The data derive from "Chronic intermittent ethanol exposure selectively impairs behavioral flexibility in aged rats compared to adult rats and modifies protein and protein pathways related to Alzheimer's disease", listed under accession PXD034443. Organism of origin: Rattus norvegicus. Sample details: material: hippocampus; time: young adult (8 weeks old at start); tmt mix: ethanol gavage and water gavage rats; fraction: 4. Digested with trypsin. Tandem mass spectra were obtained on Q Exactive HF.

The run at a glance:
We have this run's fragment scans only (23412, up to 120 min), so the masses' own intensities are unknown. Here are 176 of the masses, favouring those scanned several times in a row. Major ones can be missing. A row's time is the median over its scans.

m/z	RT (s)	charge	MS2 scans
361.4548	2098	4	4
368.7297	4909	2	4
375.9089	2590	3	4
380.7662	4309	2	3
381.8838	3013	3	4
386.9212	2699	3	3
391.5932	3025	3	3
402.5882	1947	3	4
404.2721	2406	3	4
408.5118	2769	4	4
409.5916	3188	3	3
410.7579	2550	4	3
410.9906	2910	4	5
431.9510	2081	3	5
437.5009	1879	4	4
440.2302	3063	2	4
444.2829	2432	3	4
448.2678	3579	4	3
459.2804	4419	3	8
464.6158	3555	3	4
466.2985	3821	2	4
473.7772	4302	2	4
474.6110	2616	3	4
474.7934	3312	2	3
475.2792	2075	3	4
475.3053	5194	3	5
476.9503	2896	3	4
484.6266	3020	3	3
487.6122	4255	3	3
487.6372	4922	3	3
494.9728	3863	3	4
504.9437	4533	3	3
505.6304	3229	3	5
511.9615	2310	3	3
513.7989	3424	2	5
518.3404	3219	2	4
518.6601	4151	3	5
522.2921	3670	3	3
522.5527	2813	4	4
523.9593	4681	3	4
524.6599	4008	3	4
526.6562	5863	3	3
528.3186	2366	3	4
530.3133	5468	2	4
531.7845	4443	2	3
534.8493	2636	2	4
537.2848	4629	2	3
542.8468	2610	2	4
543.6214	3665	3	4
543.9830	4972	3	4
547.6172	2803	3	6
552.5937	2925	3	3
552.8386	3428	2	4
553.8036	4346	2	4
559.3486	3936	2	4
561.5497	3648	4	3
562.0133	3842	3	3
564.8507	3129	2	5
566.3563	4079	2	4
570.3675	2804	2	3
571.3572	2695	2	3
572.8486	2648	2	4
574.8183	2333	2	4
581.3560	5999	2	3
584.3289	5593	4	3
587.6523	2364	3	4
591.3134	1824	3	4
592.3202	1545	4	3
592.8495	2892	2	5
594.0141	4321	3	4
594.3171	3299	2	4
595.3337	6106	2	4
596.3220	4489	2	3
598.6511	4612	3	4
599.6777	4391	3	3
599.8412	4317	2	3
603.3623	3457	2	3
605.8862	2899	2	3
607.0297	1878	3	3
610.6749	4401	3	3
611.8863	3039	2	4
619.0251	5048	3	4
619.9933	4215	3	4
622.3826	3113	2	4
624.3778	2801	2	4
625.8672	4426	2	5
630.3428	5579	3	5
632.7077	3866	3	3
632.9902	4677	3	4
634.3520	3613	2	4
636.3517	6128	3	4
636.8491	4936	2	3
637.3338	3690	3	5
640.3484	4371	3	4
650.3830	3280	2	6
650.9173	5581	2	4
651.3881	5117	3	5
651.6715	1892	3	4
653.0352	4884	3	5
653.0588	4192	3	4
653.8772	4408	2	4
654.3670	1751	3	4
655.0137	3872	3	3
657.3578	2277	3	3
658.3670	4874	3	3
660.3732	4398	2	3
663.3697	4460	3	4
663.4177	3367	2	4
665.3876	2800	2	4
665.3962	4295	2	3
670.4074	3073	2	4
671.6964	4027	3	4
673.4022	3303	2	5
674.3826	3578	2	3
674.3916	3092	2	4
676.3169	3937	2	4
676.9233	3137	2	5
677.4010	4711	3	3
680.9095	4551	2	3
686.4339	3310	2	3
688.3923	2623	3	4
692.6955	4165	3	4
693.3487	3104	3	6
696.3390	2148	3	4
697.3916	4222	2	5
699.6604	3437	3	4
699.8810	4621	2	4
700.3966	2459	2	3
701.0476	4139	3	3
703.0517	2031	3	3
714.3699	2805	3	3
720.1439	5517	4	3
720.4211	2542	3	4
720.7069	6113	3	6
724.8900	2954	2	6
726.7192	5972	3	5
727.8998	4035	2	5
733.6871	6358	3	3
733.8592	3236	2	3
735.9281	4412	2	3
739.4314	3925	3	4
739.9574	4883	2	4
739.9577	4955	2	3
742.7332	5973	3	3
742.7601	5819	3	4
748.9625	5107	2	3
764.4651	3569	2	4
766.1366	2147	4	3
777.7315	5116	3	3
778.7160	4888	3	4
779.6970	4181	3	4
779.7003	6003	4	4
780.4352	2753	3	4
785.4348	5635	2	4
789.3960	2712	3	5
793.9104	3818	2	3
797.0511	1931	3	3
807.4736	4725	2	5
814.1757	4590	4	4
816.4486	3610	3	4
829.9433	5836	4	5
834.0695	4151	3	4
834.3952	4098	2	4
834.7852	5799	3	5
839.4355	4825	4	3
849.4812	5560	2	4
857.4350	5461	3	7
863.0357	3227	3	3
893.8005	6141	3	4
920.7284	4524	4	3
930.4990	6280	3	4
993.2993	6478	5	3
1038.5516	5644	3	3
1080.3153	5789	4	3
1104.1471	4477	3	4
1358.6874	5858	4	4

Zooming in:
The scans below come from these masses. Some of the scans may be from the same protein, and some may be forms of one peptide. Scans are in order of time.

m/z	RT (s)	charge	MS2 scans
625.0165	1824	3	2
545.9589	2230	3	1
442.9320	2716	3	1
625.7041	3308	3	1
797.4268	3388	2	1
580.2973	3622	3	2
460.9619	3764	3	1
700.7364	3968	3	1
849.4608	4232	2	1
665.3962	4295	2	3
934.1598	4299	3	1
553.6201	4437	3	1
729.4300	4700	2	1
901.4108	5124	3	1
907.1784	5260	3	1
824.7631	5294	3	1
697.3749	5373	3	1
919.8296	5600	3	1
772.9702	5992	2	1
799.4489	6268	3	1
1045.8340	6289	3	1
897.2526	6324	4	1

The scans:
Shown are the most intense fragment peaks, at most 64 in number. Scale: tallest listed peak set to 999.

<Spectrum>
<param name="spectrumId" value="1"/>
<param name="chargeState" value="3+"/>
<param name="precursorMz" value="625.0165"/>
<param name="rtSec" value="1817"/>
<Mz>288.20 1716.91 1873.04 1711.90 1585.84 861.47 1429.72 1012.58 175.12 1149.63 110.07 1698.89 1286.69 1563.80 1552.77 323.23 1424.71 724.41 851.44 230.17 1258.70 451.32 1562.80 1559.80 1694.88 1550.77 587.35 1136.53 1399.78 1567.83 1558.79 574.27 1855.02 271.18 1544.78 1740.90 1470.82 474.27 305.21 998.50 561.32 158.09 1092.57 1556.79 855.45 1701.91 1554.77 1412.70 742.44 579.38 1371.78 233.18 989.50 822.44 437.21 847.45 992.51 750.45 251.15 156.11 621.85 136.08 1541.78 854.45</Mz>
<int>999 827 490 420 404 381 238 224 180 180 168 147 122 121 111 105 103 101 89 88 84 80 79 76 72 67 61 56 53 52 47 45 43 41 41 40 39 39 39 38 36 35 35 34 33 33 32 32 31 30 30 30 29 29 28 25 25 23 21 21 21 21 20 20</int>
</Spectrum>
Matches:
1. [TMTpro]-K[TMTpro]C[Carbamidomethyl]DHHIADLR, almost certain
From: Growth arrest-specific protein 7 (Gas7, O55148)
Matched peaks:
  110.07 immonium H
  158.09 y1-17
  175.12 y1
  251.15 internal-HI
  271.18 y2-17
  288.20 y2
  305.21 cleaved tag
  437.21 internal-HIAD
  474.27 y4
  587.35 y5
  724.41 y6
  861.47 y7
  1012.58 b3
  1136.53 y9
  1149.63 b4
  1258.70 a5
  1286.69 b5
  1371.78 a6
  1399.78 b6
  1470.82 b7
  1567.83 b8-18
  1585.84 b8
  1873.04 prec

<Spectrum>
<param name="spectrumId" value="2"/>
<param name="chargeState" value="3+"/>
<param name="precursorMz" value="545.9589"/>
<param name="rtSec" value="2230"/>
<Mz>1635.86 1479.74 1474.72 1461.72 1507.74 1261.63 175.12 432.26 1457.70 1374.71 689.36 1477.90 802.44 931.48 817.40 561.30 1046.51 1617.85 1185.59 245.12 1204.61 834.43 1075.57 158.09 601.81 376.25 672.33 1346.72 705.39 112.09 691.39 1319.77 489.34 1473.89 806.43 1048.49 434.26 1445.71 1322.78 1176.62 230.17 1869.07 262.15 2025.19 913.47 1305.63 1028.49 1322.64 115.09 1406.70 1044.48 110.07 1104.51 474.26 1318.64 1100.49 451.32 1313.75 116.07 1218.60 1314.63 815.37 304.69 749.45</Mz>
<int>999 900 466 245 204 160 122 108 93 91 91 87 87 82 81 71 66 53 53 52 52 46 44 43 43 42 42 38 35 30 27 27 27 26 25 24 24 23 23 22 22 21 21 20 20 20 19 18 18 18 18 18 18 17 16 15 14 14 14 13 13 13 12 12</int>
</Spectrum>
Matches:
1. [TMTpro]-ERDELQEGLSR, almost certain
From: Rab GTPase-binding effector protein 2 (Rabep2, Q62835)
Matched peaks:
  112.09 immonium R-17
  158.09 y1-17
  175.12 y1
  245.12 y2-17
  262.15 y2
  432.26 y4
  434.26 b1
  474.26 b5^2
  561.30 y5
  601.81 y10^2
  672.33 y6-17
  689.36 y6
  705.39 b3
  802.44 y7
  806.43 a4
  817.40 b4-17
  834.43 b4
  913.47 y8-18
  931.48 y8
  1046.51 y9
  1075.57 b6
  1176.62 a7
  1185.59 y10-17
  1204.61 b7
  1261.63 b8
  1346.72 a9
  1374.71 b9
  1635.86 prec

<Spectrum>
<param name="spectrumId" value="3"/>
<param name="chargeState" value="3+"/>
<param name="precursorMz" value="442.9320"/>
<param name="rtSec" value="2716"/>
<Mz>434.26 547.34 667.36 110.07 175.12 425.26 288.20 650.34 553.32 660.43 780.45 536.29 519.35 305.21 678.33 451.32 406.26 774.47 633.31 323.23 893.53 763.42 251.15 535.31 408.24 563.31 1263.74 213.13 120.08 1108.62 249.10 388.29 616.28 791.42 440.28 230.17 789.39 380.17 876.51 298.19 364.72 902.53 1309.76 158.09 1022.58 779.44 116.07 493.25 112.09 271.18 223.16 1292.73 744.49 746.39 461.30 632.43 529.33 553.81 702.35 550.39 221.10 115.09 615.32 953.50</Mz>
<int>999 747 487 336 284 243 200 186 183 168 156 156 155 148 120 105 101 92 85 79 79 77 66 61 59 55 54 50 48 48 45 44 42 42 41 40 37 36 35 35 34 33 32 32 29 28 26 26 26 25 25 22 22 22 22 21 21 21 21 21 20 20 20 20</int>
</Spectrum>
Matches:
1. [TMTpro]-EILNQHLR, almost certain
From: Nuclear receptor coactivator 2 (Ncoa2, Q9WUI9)
Matched peaks:
  110.07 immonium H
  112.09 immonium R-17
  158.09 y1-17
  175.12 y1
  213.13 y3^2
  223.16 internal-HL-28
  251.15 internal-HL
  271.18 y2-17
  288.20 y2
  305.21 cleaved tag
  380.17 internal-NQH
  406.26 a1
  408.24 y3-17
  425.26 y3
  434.26 b1
  493.25 internal-LNQH
  519.35 a2
  529.33 b2-18
  535.31 y4-18
  536.29 y4-17
  547.34 b2
  553.32 y4
  632.43 a3
  650.34 y5-17
  660.43 b3
  667.36 y5
  763.42 y6-17
  774.47 b4
  780.45 y6
  876.51 y7-17
  893.53 y7
  902.53 b5

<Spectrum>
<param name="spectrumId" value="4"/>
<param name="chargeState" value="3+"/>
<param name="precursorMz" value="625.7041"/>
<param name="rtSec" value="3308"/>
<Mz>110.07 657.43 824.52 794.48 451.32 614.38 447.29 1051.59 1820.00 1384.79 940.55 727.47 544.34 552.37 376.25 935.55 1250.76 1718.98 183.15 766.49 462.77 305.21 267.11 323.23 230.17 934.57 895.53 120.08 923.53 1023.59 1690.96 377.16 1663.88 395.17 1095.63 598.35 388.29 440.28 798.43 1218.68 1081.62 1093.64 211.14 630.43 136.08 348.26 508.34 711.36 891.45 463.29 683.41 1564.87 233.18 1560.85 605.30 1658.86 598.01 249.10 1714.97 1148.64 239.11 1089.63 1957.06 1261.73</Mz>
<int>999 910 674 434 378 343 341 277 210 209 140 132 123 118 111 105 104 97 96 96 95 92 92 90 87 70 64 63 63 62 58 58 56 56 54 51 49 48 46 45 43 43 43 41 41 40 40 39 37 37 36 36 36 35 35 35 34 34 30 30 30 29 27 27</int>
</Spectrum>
Matches:
1. [TMTpro]-AAPIHEQPLYK[TMTpro], almost certain
From: Large ribosomal subunit protein mL37 (Mrpl37, Q6AXT0)
Matched peaks:
  110.07 immonium H
  136.08 immonium Y
  183.15 internal-PI-28
  211.14 internal-PI
  239.11 internal-HE-28
  249.10 internal-HE-18
  267.11 internal-HE
  305.21 cleaved tag
  348.26 a1
  376.25 b1
  377.16 internal-HEQ-18
  395.17 internal-HEQ
  447.29 b2
  451.32 y1
  544.34 b3
  605.30 internal-PIHEQ
  614.38 y2
  657.43 b4
  727.47 y3
  766.49 a5
  794.48 b5
  824.52 y4
  895.53 a6
  923.53 b6
  935.55 y5-17
  1023.59 a7
  1051.59 b7
  1081.62 y6
  1148.64 b8
  1218.68 y7
  1261.73 b9

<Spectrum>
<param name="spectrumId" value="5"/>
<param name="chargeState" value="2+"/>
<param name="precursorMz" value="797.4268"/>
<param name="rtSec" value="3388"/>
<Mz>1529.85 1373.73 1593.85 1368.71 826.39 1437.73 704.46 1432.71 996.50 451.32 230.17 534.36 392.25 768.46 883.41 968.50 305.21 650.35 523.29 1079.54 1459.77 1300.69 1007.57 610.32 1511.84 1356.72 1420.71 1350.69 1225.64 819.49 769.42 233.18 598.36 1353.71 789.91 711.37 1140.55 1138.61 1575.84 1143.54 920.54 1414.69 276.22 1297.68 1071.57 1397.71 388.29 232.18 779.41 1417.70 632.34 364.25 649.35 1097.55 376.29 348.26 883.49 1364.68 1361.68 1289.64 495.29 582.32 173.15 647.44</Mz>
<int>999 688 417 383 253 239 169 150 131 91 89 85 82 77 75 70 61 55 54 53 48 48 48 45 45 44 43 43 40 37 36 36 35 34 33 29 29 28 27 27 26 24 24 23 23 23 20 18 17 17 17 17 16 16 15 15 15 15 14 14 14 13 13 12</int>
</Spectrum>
Matches:
1. [TMTpro]-SMSTDGLM[Oxidation]K[TMTpro], almost certain
From: Citrate synthase, mitochondrial (Cs, Q8VHF5)
Matched peaks:
  305.21 cleaved tag
  364.25 a1
  392.25 b1
  451.32 y1
  495.29 a2
  523.29 b2
  534.36 y2-64
  582.32 a3
  598.36 y2
  610.32 b3
  647.44 y3-64
  704.46 y4-64
  711.37 b4
  768.46 y4
  819.49 y5-64
  826.39 b5
  883.41 b6
  883.49 y5
  920.54 y6-64
  968.50 a7
  996.50 b7
  1007.57 y7-64
  1071.57 y7
  1079.54 b8-64
  1138.61 y8-64
  1143.54 b8
  1593.85 prec

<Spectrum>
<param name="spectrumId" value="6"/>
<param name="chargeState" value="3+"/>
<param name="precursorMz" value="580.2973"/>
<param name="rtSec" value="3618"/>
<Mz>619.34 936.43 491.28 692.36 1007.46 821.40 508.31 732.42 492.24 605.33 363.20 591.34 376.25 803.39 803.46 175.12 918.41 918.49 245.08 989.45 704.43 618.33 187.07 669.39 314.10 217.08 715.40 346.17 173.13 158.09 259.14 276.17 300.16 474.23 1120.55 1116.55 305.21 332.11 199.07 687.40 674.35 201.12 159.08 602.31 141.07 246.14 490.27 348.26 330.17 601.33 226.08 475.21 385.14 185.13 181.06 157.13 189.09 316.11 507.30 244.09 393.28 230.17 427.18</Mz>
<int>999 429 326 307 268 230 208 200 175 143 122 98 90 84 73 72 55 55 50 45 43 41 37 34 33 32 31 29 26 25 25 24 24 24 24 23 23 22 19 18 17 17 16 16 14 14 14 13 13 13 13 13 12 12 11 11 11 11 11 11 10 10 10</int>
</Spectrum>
Matches:
1. [TMTpro]-ADQLADESLESTR, almost certain
From: Synaptosomal-associated protein 25 (Snap25, P60881)
Matched peaks:
  157.13 internal-LA-28
  158.09 y1-17
  159.08 internal-AD-28
  173.13 internal-SL-28
  175.12 y1
  185.13 internal-LA
  187.07 internal-AD
  189.09 internal-ST
  199.07 internal-ES-18
  201.12 internal-SL
  217.08 internal-ES
  244.09 internal-DQ
  245.08 internal-DE
  259.14 y2-17
  276.17 y2
  305.21 cleaved tag
  314.10 internal-DES-18
  316.11 internal-ADE
  330.17 internal-ESL
  332.11 internal-DES
  346.17 y3-17
  348.26 a1
  363.20 y3
  376.25 b1
  474.23 y4-18
  475.21 y4-17
  491.28 b2
  492.24 y4
  591.34 a3
  601.33 b3-18
  602.31 b3-17
  605.33 y5
  619.34 b3
  674.35 y6-18
  692.36 y6
  704.43 a4
  715.40 b4-17
  732.42 b4
  803.39 y7-18
  803.46 b5
  821.40 y7
  918.41 y8-18
  918.49 b6
  936.43 y8
  989.45 y9-18
  1007.46 y9
  1116.55 b8-18
  1120.55 y10

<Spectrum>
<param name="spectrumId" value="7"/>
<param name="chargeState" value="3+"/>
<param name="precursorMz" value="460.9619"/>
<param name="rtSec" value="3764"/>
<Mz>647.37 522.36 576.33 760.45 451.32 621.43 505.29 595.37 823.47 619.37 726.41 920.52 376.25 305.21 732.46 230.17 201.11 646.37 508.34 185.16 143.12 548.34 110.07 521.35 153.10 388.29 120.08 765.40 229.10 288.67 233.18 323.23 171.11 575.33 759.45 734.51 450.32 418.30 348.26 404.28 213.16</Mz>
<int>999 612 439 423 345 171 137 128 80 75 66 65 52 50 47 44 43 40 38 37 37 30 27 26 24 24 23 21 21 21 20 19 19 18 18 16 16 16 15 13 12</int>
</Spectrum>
Matches:
1. [TMTpro]-AEAALVAK[TMTpro], almost certain
From: Similar to CLIP-170-related protein (Predicted) (Clip3, A6J9W1)
Matched peaks:
  143.12 internal-VA-28
  171.11 internal-VA
  185.16 internal-LV-28
  213.16 internal-LV
  305.21 cleaved tag
  348.26 a1
  376.25 b1
  451.32 y1
  505.29 b2
  522.36 y2
  548.34 a3
  576.33 b3
  619.37 a4
  621.43 y3
  647.37 b4
  732.46 a5
  734.51 y4
  760.45 b5

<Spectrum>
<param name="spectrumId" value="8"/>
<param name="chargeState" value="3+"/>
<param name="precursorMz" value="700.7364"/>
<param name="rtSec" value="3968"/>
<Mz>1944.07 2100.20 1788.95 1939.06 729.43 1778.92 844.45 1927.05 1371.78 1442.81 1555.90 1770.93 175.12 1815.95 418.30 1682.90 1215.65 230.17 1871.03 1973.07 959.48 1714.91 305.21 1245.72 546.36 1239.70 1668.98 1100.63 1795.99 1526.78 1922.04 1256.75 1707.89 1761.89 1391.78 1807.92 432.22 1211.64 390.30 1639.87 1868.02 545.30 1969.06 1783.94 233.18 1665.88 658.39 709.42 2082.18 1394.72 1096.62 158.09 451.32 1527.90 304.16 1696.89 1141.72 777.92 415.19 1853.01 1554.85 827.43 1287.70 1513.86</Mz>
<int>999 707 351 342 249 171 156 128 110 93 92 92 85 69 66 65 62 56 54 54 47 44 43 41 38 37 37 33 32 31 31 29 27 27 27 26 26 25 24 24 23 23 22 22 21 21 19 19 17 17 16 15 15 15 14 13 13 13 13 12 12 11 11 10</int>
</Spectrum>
Matches:
1. [TMTpro]-LQYK[TMTpro]DDALIQER, almost certain
From: XK-related protein 4 (Xkr4, Q5GH59)
Matched peaks:
  158.09 y1-17
  175.12 y1
  304.16 y2
  305.21 cleaved tag
  390.30 a1
  415.19 y3-17
  418.30 b1
  432.22 y3
  545.30 y4
  546.36 b2
  658.39 y5
  709.42 b3
  729.43 y6
  777.92 y10^2
  827.43 y7-17
  844.45 y7
  959.48 y8
  1141.72 b4
  1256.75 b5
  1371.78 b6
  1391.78 y9
  1442.81 b7
  1527.90 a8
  1554.85 y10
  1555.90 b8
  1665.88 y11-17
  1668.98 b9
  1682.90 y11
  2100.20 prec

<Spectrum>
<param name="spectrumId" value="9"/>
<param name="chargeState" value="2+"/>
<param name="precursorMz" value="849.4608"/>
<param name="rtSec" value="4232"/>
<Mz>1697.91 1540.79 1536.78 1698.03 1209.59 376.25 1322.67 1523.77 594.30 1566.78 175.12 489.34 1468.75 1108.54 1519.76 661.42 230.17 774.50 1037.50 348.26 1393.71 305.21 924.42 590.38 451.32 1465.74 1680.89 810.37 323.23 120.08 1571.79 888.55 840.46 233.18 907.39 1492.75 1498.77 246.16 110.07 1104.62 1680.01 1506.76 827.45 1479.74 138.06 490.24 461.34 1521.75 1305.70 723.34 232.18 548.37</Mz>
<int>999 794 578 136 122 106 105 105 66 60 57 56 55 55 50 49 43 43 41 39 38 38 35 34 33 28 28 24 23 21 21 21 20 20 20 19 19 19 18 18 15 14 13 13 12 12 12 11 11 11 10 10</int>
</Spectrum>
Matches:
1. [TMTpro]-AITALNSESNFAR, almost certain
From: Citrate synthase, mitochondrial (Cs, Q8VHF5)
Matched peaks:
  120.08 immonium F
  175.12 y1
  246.16 y2
  305.21 cleaved tag
  348.26 a1
  376.25 b1
  461.34 a2
  489.34 b2
  490.24 y4-17
  590.38 b3
  594.30 y5
  661.42 b4
  723.34 y6
  774.50 b5
  810.37 y7
  840.46 prec-18^2
  888.55 b6
  907.39 y8-17
  924.42 y8
  1037.50 y9
  1104.62 b8
  1108.54 y10
  1209.59 y11
  1305.70 b10
  1322.67 y12
  1697.91 prec

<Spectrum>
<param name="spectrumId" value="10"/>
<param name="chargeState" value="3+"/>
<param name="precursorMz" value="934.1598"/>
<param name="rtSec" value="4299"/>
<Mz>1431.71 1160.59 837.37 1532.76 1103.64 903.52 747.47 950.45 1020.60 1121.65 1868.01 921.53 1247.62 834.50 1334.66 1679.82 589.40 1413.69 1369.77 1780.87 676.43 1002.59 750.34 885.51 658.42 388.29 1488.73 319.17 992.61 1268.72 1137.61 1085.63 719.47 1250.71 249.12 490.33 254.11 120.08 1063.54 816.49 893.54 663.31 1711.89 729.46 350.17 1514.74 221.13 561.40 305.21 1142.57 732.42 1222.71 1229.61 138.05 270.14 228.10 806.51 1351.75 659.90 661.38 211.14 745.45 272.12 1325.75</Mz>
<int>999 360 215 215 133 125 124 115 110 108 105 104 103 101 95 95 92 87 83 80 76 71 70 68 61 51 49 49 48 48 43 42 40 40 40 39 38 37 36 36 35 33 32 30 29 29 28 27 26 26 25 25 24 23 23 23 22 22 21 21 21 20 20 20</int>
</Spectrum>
Matches:
1. K[TMTpro]GVSASSVTFTPSSPLLSSSQEGSR, almost certain
From: ARF GTPase-activating protein GIT1 (Git1, Q9Z272)
Matched peaks:
  120.08 immonium F
  211.14 internal-PL
  221.13 internal-TF-28
  249.12 internal-TF
  254.11 internal-PSS-18
  272.12 internal-PSS
  305.21 cleaved tag
  319.17 y3
  350.17 internal-TFT
  490.33 b2
  561.40 a3
  589.40 b3
  658.42 b4-18
  663.31 y6
  676.43 b4
  719.47 a5
  729.46 b5-18
  747.47 b5
  750.34 y7
  806.51 a6
  816.49 b6-18
  834.50 b6
  837.37 y8
  893.54 a7
  903.52 b7-18
  921.53 b7
  950.45 y9
  992.61 a8
  1002.59 b8-18
  1020.60 b8
  1063.54 y10
  1103.64 b9-18
  1121.65 b9
  1142.57 y11-18
  1160.59 y11
  1229.61 y12-18
  1247.62 y12
  1250.71 b10-18
  1268.72 b10
  1334.66 y13
  1351.75 b11-18
  1369.77 b11
  1413.69 y14-18
  1431.71 y14
  1514.74 y15-18
  1532.76 y15
  1679.82 y16
  1780.87 y17

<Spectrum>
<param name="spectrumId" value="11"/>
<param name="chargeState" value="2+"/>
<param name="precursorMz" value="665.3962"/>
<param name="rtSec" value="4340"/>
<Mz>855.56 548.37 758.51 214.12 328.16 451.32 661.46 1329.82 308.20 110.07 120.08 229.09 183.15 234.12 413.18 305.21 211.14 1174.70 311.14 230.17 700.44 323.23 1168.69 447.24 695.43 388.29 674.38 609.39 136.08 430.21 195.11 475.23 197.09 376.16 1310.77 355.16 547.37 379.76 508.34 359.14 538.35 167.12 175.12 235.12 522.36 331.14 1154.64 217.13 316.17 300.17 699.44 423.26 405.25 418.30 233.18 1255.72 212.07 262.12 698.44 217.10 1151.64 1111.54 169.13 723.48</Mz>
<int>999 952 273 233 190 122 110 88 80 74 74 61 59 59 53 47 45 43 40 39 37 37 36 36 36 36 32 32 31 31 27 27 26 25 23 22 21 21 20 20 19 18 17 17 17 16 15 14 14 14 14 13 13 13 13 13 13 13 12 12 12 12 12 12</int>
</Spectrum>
Matches:
1. VNNFPPLPK[TMTpro], almost certain
From: Secretory carrier-associated membrane protein 5 (Scamp5, Q9JKE3)
Matched peaks:
  120.08 immonium F
  167.12 internal-PP-28
  183.15 internal-PL-28
  195.11 internal-PP
  197.09 b2-17
  211.14 internal-PL
  214.12 b2
  229.09 internal-NN
  234.12 internal-NF-28
  262.12 internal-NF
  300.17 a3
  305.21 cleaved tag
  308.20 internal-PPL
  311.14 b3-17
  328.16 b3
  376.16 internal-NNF
  379.76 y4^2
  405.25 internal-PPLP
  447.24 a4
  451.32 y1
  475.23 b4
  548.37 y2
  661.46 y3
  758.51 y4
  855.56 y5

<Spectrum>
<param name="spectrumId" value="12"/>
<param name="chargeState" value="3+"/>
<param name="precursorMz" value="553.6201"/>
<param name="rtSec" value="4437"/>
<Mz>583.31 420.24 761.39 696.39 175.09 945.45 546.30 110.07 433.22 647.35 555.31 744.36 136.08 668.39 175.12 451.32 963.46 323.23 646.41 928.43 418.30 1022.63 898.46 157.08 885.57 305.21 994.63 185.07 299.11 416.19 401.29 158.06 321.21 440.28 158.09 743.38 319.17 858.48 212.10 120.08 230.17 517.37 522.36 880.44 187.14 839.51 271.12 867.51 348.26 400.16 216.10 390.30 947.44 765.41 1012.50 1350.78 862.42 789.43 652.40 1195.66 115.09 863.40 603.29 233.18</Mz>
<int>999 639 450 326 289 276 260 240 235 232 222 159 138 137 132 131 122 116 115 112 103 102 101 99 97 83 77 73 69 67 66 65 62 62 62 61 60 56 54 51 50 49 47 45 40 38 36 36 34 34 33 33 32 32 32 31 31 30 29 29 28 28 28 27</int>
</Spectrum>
Matches:
1. [TMTpro]-DYIW[Oxidation]NTLNSGR, highly likely
From: Citrate synthase, mitochondrial (Cs, Q8VHF5)
Matched peaks:
  136.08 immonium Y
  158.09 y1-17
  175.12 y1
  216.10 internal-NT
  305.21 cleaved tag
  319.17 y3
  416.19 y4-17
  420.24 b1
  433.22 y4
  546.30 y5
  555.31 a2
  583.31 b2
  647.35 y6
  668.39 a3
  696.39 b3
  743.38 y7-18
  744.36 y7-17
  761.39 y7
  898.46 b4
  945.45 y8-18
  963.46 y8
  1012.50 b5

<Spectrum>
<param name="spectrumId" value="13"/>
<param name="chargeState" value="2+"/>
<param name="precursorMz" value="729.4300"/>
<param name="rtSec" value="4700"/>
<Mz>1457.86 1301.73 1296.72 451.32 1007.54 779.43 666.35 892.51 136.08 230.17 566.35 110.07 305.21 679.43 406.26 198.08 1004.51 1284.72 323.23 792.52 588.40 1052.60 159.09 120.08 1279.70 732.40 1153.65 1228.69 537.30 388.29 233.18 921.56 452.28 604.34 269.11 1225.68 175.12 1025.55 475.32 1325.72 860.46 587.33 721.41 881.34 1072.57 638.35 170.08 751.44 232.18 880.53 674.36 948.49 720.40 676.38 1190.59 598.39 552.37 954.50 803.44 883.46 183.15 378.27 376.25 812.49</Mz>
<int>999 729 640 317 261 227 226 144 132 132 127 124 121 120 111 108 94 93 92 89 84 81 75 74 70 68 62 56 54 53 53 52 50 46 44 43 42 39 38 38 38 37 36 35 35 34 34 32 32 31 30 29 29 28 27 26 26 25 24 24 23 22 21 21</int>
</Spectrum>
Matches:
1. [TMTpro]-TMELLDK[TMTpro], almost certain
From: Na(+)/citrate cotransporter (Slc13a5, Q8CJ44)
Matched peaks:
  305.21 cleaved tag
  378.27 a1
  406.26 b1
  451.32 y1
  537.30 b2
  566.35 y2
  638.35 a3
  666.35 b3
  679.43 y3
  751.44 a4
  779.43 b4
  792.52 y4
  892.51 b5
  921.56 y5
  1007.54 b6
  1052.60 y6
  1457.86 prec

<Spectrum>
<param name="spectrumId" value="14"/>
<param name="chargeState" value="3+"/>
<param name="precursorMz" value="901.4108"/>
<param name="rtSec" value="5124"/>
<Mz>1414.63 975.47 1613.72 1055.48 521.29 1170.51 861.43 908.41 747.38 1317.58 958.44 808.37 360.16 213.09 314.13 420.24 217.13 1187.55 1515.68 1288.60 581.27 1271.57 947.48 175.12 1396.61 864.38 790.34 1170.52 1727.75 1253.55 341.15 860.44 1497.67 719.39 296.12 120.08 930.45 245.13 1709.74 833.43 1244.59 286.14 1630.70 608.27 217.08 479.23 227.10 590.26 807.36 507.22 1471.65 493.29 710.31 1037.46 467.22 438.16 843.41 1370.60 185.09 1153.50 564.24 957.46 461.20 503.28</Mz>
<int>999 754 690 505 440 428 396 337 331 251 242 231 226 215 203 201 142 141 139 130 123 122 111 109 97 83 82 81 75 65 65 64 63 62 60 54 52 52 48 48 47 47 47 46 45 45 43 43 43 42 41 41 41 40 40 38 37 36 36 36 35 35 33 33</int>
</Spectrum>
Matches:
1. [TMTpro]-DTPENNPDTPFDFTPENYER, almost certain
From: NADH dehydrogenase [ubiquinone] flavoprotein 2, mitochondrial (Ndufv2, P19234)
Matched peaks:
  120.08 immonium F
  175.12 y1
  185.09 internal-PD-28
  213.09 internal-PD
  217.08 internal-DT
  217.13 internal-PF-28
  227.10 internal-PE
  245.13 internal-PF
  296.12 internal-PDT-18
  314.13 internal-PDT
  341.15 internal-PEN
  360.16 internal-PFD
  420.24 b1
  461.20 internal-DTPF
  467.22 y3
  493.29 a2
  503.28 b2-18
  507.22 internal-PFDF
  521.29 b2
  564.24 y4-17
  581.27 y4
  608.27 internal-PFDFT
  710.31 y5
  719.39 a4
  747.38 b4
  790.34 y6-17
  807.36 y6
  833.43 a5
  843.41 b5-18
  861.43 b5
  864.38 y14^2
  908.41 y7
  947.48 a6
  957.46 b6-18
  958.44 b6-17
  975.47 b6
  1037.46 y8-18
  1055.48 y8
  1170.51 y9
  1170.52 b8-17
  1187.55 b8
  1271.57 b9-17
  1288.60 b9
  1317.58 y10
  1396.61 y11-18
  1414.63 y11
  1497.67 y12-18
  1515.68 y12
  1630.70 y13
  1709.74 y14-18
  1727.75 y14

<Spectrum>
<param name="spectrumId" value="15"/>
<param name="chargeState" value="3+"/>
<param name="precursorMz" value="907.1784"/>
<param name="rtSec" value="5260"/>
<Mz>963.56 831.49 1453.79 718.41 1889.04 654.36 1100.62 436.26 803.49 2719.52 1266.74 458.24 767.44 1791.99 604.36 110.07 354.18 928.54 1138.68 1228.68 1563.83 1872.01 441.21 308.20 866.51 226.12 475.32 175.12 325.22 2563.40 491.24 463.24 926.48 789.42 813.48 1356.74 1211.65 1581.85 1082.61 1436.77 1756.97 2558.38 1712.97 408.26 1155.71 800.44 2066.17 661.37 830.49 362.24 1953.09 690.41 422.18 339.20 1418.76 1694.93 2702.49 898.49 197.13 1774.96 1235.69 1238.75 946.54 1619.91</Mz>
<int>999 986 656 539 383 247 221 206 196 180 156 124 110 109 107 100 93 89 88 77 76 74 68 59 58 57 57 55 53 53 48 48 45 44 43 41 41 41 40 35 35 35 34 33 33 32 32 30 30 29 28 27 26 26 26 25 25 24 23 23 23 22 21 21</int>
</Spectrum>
Matches:
1. [TMTpro]-GLENLPPLQPQQHPVLPVPGER, almost certain
From: Methionine--tRNA ligase, cytoplasmic (Mars1, D3Z941)
Matched peaks:
  110.07 immonium H
  175.12 y1
  197.13 internal-PV
  226.12 internal-QP
  308.20 internal-LPP
  339.20 internal-PLQ
  354.18 internal-QPQ
  362.24 b1
  436.26 internal-PPLQ
  441.21 y4-17
  458.24 y4
  475.32 b2
  491.24 internal-PQQH
  604.36 b3
  654.36 y6
  661.37 internal-PPLQPQ
  690.41 a4
  718.41 b4
  767.44 y7
  803.49 a5
  813.48 b5-18
  831.49 b5
  866.51 y8
  928.54 b6
  946.54 y9-17
  963.56 y9
  1082.61 y10-18
  1100.62 y10
  1138.68 b8
  1211.65 y11-17
  1228.68 y11
  1238.75 a9
  1266.74 b9
  1356.74 y12
  1436.77 y13-17
  1453.79 y13
  1563.83 y14-18
  1581.85 y14
  1619.91 b12
  1694.93 y15
  1756.97 b13
  1774.96 y16-17
  1791.99 y16
  1872.01 y17-17
  1889.04 y17
  1953.09 b15
  2066.17 b16
  2719.52 prec

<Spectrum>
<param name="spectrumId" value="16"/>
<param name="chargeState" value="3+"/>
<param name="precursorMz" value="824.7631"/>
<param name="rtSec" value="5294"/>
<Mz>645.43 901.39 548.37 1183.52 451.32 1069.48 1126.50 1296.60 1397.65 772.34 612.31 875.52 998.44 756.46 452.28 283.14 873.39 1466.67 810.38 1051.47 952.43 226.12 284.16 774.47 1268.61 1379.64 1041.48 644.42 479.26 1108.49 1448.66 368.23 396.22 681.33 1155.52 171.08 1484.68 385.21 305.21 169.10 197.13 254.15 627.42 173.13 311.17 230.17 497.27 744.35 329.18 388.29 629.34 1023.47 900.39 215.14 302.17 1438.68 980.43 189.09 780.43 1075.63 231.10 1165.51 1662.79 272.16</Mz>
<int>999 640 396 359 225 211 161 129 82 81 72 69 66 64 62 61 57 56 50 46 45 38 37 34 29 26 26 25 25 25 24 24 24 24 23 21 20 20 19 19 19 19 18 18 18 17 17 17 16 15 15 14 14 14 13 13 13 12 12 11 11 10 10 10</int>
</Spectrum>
Matches:
1. [TMTpro]-FC[Carbamidomethyl]C[Carbamidomethyl]EPAGGLTSLTEPPK[TMTpro], almost certain
From: NADH dehydrogenase [ubiquinone] flavoprotein 2, mitochondrial (Ndufv2, P19234)
Matched peaks:
  169.10 internal-PA
  171.08 internal-TS-18
  189.09 internal-TS
  197.13 internal-LT-18
  215.14 internal-LT
  226.12 internal-PAG
  231.10 internal-TE
  272.16 internal-GLT
  283.14 internal-PAGG
  284.16 internal-LTS-18
  302.17 internal-LTS
  305.21 cleaved tag
  329.18 internal-GGLT
  396.22 internal-PAGGL
  451.32 y1
  452.28 b1
  497.27 internal-PAGGLT
  548.37 y2
  612.31 b2
  627.42 y3-18
  645.43 y3
  744.35 a3
  756.46 y4-18
  772.34 b3
  774.47 y4
  873.39 a4
  875.52 y5
  901.39 b4
  980.43 b5-18
  998.44 b5
  1041.48 a6
  1051.47 b6-18
  1069.48 b6
  1075.63 y7
  1108.49 b7-18
  1126.50 b7
  1155.52 a8
  1165.51 b8-18
  1183.52 b8
  1268.61 a9
  1296.60 b9
  1379.64 b10-18
  1397.65 b10
  1466.67 b11-18
  1484.68 b11

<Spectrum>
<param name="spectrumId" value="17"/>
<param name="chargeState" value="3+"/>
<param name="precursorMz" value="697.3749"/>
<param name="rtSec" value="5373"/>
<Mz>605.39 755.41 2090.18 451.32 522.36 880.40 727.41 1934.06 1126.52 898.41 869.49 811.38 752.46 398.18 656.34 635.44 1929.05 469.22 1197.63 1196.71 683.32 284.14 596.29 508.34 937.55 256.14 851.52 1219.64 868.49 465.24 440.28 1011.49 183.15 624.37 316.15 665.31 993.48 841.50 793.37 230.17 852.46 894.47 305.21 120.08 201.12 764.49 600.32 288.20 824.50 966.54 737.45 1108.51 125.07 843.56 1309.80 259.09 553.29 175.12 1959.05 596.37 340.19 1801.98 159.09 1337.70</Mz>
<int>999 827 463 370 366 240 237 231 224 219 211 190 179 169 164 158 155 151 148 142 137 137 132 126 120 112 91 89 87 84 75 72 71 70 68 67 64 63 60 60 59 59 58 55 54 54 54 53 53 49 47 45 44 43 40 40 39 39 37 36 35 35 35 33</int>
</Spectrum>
Matches:
1. [TMTpro]-C[Carbamidomethyl]MSQSLDLSELAK[TMTpro], almost certain
From: ARF GTPase-activating protein GIT1 (Git1, Q9Z272)
Matched peaks:
  305.21 cleaved tag
  316.15 internal-SLD
  451.32 y1
  465.24 b1
  522.36 y2
  596.29 b2
  635.44 y3
  665.31 b3-18
  683.32 b3
  764.49 y4
  793.37 b4-18
  811.38 b4
  851.52 y5
  880.40 b5-18
  898.41 b5
  993.48 b6-18
  1011.49 b6
  1108.51 b7-18
  1126.52 b7
Another precursor seems to contribute: [TMTpro]-MYGVLPWNAFPGK[TMTpro]/3 at m/z 696.72, with y2 508.34, y3 605.39, b3 656.34, y4 752.46, b4 755.41, b5 868.49, y6 937.55

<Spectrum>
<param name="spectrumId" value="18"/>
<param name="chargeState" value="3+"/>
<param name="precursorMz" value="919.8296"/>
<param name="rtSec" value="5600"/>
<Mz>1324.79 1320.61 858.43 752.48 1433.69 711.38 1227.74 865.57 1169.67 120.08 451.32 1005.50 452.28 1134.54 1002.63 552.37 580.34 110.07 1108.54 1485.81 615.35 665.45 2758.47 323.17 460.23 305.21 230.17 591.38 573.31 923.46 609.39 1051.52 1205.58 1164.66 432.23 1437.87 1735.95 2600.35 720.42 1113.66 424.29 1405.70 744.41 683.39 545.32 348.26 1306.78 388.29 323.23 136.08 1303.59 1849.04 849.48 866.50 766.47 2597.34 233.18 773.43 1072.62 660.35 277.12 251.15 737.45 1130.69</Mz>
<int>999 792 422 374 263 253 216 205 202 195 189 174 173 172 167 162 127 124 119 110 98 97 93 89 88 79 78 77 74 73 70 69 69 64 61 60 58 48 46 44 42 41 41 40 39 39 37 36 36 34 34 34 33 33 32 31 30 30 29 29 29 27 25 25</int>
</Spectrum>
Matches:
1. [TMTpro]-FYQDFEADIPPQHLSLTK[TMTpro], almost certain
From: Secretory carrier-associated membrane protein 5 (Scamp5, Q9JKE3)
Matched peaks:
  110.07 immonium H
  120.08 immonium F
  136.08 immonium Y
  251.15 internal-HL
  277.12 internal-FE
  305.21 cleaved tag
  323.17 internal-PPQ
  424.29 a1
  451.32 y1
  452.28 b1
  460.23 internal-PPQH
  552.37 y2
  573.31 internal-PPQHL
  615.35 b2
  660.35 internal-PPQHLS
  665.45 y3
  752.48 y4
  858.43 b4
  865.57 y5
  1002.63 y6
  1005.50 b5
  1113.66 y7-17
  1130.69 y7
  1134.54 b6
  1205.58 b7
  1227.74 y8
  1303.59 b8-17
  1306.78 y9-18
  1320.61 b8
  1324.79 y9
  1405.70 a9
  1433.69 b9
  1437.87 y10
  1735.95 y13-17

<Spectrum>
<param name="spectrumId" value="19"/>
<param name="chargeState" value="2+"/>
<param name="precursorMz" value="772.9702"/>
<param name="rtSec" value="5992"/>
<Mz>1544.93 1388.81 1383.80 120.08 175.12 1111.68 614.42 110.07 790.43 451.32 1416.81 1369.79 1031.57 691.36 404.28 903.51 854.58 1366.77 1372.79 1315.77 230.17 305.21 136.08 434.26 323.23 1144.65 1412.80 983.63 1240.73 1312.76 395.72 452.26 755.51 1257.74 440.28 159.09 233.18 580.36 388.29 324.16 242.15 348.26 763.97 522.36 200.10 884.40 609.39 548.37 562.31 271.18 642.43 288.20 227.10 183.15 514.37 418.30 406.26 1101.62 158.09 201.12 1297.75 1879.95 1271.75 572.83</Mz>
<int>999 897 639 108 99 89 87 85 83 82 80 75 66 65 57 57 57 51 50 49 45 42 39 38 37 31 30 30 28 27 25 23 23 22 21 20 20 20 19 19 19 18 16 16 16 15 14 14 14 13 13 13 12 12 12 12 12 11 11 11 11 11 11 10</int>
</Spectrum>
Matches:
1. [TMTpro]-EQEVLQLLIR, almost certain
From: Ankyrin repeat domain containing 50 (Ankrd50, F1LWB9)
Matched peaks:
  158.09 y1-17
  175.12 y1
  271.18 y2-17
  288.20 y2
  305.21 cleaved tag
  406.26 a1
  434.26 b1
  514.37 y4
  562.31 b2
  642.43 y5
  691.36 b3
  755.51 y6
  763.97 prec-18^2
  790.43 b4
  854.58 y7
  903.51 b5
  983.63 y8
  1031.57 b6
  1111.68 y9
  1144.65 b7
  1257.74 b8
  1544.93 prec

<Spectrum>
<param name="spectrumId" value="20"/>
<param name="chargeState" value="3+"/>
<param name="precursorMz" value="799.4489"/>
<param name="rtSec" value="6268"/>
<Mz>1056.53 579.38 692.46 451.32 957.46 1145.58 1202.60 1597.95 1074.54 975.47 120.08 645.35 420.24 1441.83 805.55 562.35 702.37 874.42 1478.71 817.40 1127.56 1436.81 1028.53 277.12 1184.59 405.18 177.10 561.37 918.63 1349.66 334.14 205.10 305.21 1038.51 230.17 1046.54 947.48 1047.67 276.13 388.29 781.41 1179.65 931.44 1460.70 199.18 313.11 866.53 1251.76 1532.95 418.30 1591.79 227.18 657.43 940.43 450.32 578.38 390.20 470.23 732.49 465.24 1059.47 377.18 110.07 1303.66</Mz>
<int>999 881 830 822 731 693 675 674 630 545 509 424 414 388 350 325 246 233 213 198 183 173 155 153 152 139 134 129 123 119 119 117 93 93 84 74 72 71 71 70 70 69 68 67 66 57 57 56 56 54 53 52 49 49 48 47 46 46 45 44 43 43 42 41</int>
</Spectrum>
Matches:
1. [TMTpro]-DPQGN[Deamidated]GTVAGFELLLQK[TMTpro], almost certain
From: Growth arrest-specific protein 7 (Gas7, O55148)
Matched peaks:
  120.08 immonium F
  177.10 internal-GF-28
  199.18 internal-LL-28
  205.10 internal-GF
  227.18 internal-LL
  276.13 internal-AGF
  277.12 internal-FE
  305.21 cleaved tag
  334.14 internal-GFE
  390.20 internal-FEL
  405.18 internal-AGFE
  420.24 b1
  451.32 y1
  561.37 y2-18
  562.35 y2-17
  579.38 y2
  645.35 b3
  692.46 y3
  702.37 b4
  805.55 y4
  817.40 b5
  874.42 b6
  918.63 y5
  947.48 a7
  957.46 b7-18
  975.47 b7
  1046.54 a8
  1047.67 y6
  1056.53 b8-18
  1074.54 b8
  1127.56 b9-18
  1145.58 b9
  1184.59 b10-18
  1202.60 b10
  1251.76 y8
  1349.66 b11
  1460.70 b12-18
  1478.71 b12
  1591.79 b13

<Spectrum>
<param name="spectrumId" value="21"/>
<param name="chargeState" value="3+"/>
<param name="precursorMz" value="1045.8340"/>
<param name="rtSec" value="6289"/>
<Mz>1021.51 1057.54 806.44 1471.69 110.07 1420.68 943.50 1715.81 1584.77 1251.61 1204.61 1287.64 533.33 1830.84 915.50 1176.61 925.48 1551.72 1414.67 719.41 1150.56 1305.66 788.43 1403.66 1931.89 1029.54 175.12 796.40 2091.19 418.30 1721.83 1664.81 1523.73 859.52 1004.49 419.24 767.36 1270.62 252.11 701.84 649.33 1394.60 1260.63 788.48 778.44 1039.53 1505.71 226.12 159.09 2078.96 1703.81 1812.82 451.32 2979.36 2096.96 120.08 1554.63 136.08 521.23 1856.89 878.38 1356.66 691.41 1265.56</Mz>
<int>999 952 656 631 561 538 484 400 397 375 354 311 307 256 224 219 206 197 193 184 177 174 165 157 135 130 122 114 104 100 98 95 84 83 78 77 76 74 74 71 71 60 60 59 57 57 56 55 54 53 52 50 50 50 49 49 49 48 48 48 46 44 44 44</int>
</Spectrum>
Matches:
1. [TMTpro]-LDWSHNFTN[Deamidated]MLGYTEPQFTELMR, almost certain
From: a variant or close relative of Citrate synthase, mitochondrial (Cs, Q8VHF5)
Matched peaks:
  110.07 immonium H
  120.08 immonium F
  136.08 immonium Y
  159.09 immonium W
  175.12 y1
  226.12 internal-PQ
  252.11 internal-HN
  418.30 b1
  419.24 y3
  533.33 b2
  649.33 y5
  691.41 a3
  701.84 b9-18^2
  719.41 b3
  767.36 b10-18^2
  778.44 a4
  788.43 b4-18
  796.40 y6
  806.44 b4
  915.50 a5
  925.48 b5-18
  943.50 b5
  1004.49 y8-17
  1021.51 y8
  1029.54 a6
  1039.53 b6-18
  1057.54 b6
  1150.56 y9
  1176.61 a7
  1204.61 b7
  1251.61 y10
  1287.64 b8-18
  1305.66 b8
  1403.66 b9-17
  1414.67 y11
  1420.68 b9
  1471.69 y12
  1523.73 a10
  1551.72 b10
  1584.77 y13
  1664.81 b11
  1703.81 b12-18
  1715.81 y14
  1721.83 b12
  1812.82 y15-18
  1830.84 y15
  1931.89 y16
  2078.96 y17
  2096.96 b15-18

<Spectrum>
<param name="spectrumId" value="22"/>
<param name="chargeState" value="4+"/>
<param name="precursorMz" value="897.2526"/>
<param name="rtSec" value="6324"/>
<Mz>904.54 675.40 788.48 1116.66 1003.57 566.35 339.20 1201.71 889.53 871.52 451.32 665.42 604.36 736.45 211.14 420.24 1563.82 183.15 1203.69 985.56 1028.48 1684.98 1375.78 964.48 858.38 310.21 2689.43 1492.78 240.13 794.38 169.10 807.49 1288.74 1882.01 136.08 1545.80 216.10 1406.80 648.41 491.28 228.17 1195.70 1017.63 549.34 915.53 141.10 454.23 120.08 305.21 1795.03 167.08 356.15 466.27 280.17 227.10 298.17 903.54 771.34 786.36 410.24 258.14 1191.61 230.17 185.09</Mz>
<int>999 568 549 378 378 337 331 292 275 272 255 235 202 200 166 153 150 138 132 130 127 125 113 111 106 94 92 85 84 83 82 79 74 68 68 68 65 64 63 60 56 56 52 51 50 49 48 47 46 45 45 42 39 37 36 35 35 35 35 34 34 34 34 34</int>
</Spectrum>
Matches:
1. [TMTpro]-N[Deamidated]AIAITNISSSDAPLQPLVSSPSLPAAVDK[TMTpro], almost certain
From: Small ArfGAP 1 (Smap1, A0ABK0L9X6)
Matched peaks:
  141.10 internal-AP-28
  167.08 internal-SP-18
  169.10 internal-AP
  183.15 internal-PL-28
  185.09 internal-SP
  211.14 internal-PL
  216.10 internal-TN
  240.13 internal-PAA
  305.21 cleaved tag
  339.20 internal-PLQ
  410.24 internal-APLQ
  420.24 b1
  451.32 y1
  454.23 internal-PAAVD
  466.27 internal-PSLPA
  491.28 b2
  549.34 internal-PLQPL
  566.35 y2
  604.36 b3
  648.41 internal-PLQPLV
  665.42 y3
  675.40 b4
  736.45 y4
  788.48 b5
  807.49 y5
  871.52 b6-18
  889.53 b6
  904.54 y6
  985.56 b7-18
  1003.57 b7
  1017.63 y7
  1116.66 b8
  1201.71 y9
  1203.69 b9
  1288.74 y10
  1375.78 y11
  1492.78 b12
  1545.80 b13-18
  1563.82 b13
  1684.98 y14
  1795.03 y15-18

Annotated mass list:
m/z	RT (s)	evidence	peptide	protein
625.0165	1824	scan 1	[TMTpro]-K[TMTpro]C[Carbamidomethyl]DHHIADLR	Gas7
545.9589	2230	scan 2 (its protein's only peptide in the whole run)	[TMTpro]-ERDELQEGLSR	Rabep2 (rests on one peptide)
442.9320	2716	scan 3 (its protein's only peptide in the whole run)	[TMTpro]-EILNQHLR	Ncoa2 (rests on one peptide)
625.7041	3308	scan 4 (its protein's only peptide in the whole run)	[TMTpro]-AAPIHEQPLYK[TMTpro]	Mrpl37 (rests on one peptide)
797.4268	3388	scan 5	[TMTpro]-SMSTDGLM[Oxidation]K[TMTpro]	Cs
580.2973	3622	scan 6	[TMTpro]-ADQLADESLESTR	Snap25
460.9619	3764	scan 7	[TMTpro]-AEAALVAK[TMTpro]	Clip3
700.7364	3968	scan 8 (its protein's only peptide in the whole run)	[TMTpro]-LQYK[TMTpro]DDALIQER	Xkr4 (rests on one peptide)
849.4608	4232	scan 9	[TMTpro]-AITALNSESNFAR	Cs
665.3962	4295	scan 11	VNNFPPLPK[TMTpro]	Scamp5
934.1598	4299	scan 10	K[TMTpro]GVSASSVTFTPSSPLLSSSQEGSR	Git1
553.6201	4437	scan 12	[TMTpro]-DYIW[Oxidation]NTLNSGR	Cs
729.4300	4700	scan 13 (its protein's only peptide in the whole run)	[TMTpro]-TMELLDK[TMTpro]	Slc13a5 (rests on one peptide)
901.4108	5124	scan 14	[TMTpro]-DTPENNPDTPFDFTPENYER	Ndufv2
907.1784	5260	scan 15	[TMTpro]-GLENLPPLQPQQHPVLPVPGER	Mars1
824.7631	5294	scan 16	[TMTpro]-FC[Carbamidomethyl]C[Carbamidomethyl]EPAGGLTSLTEPPK[TMTpro]	Ndufv2
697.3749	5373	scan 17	[TMTpro]-C[Carbamidomethyl]MSQSLDLSELAK[TMTpro]	Git1
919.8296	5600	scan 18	[TMTpro]-FYQDFEADIPPQHLSLTK[TMTpro]	Scamp5
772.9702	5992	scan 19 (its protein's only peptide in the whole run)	[TMTpro]-EQEVLQLLIR	Ankrd50 (rests on one peptide)
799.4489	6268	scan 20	[TMTpro]-DPQGN[Deamidated]GTVAGFELLLQK[TMTpro]	Gas7
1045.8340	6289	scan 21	[TMTpro]-LDWSHNFTN[Deamidated]MLGYTEPQFTELMR	a variant or close relative of Cs
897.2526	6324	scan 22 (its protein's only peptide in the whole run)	[TMTpro]-N[Deamidated]AIAITNISSSDAPLQPLVSSPSLPAAVDK[TMTpro]	Smap1 (rests on one peptide)

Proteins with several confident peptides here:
- Scans 1 and 20: 2 peptides of Growth arrest-specific protein 7 (Gas7, O55148). These scans cover residues 155-171 and 262-271 of its 422 residues.
- Scans 5, 9, 12 and 21: 4 peptides of Citrate synthase, mitochondrial (Cs, Q8VHF5) or of its close relatives.
- Scans 10 and 17: 2 peptides of ARF GTPase-activating protein GIT1 (Git1, Q9Z272). These scans cover residues 259-271 and 567-591 of its 770 residues.
- Scans 11 and 18: 2 peptides of Secretory carrier-associated membrane protein 5 (Scamp5, Q9JKE3). These scans cover residues 5-13 and 21-38 of its 235 residues.
- Scans 14 and 16: 2 peptides of NADH dehydrogenase [ubiquinone] flavoprotein 2, mitochondrial (Ndufv2, P19234). These scans cover residues 42-61 and 222-238 of its 248 residues.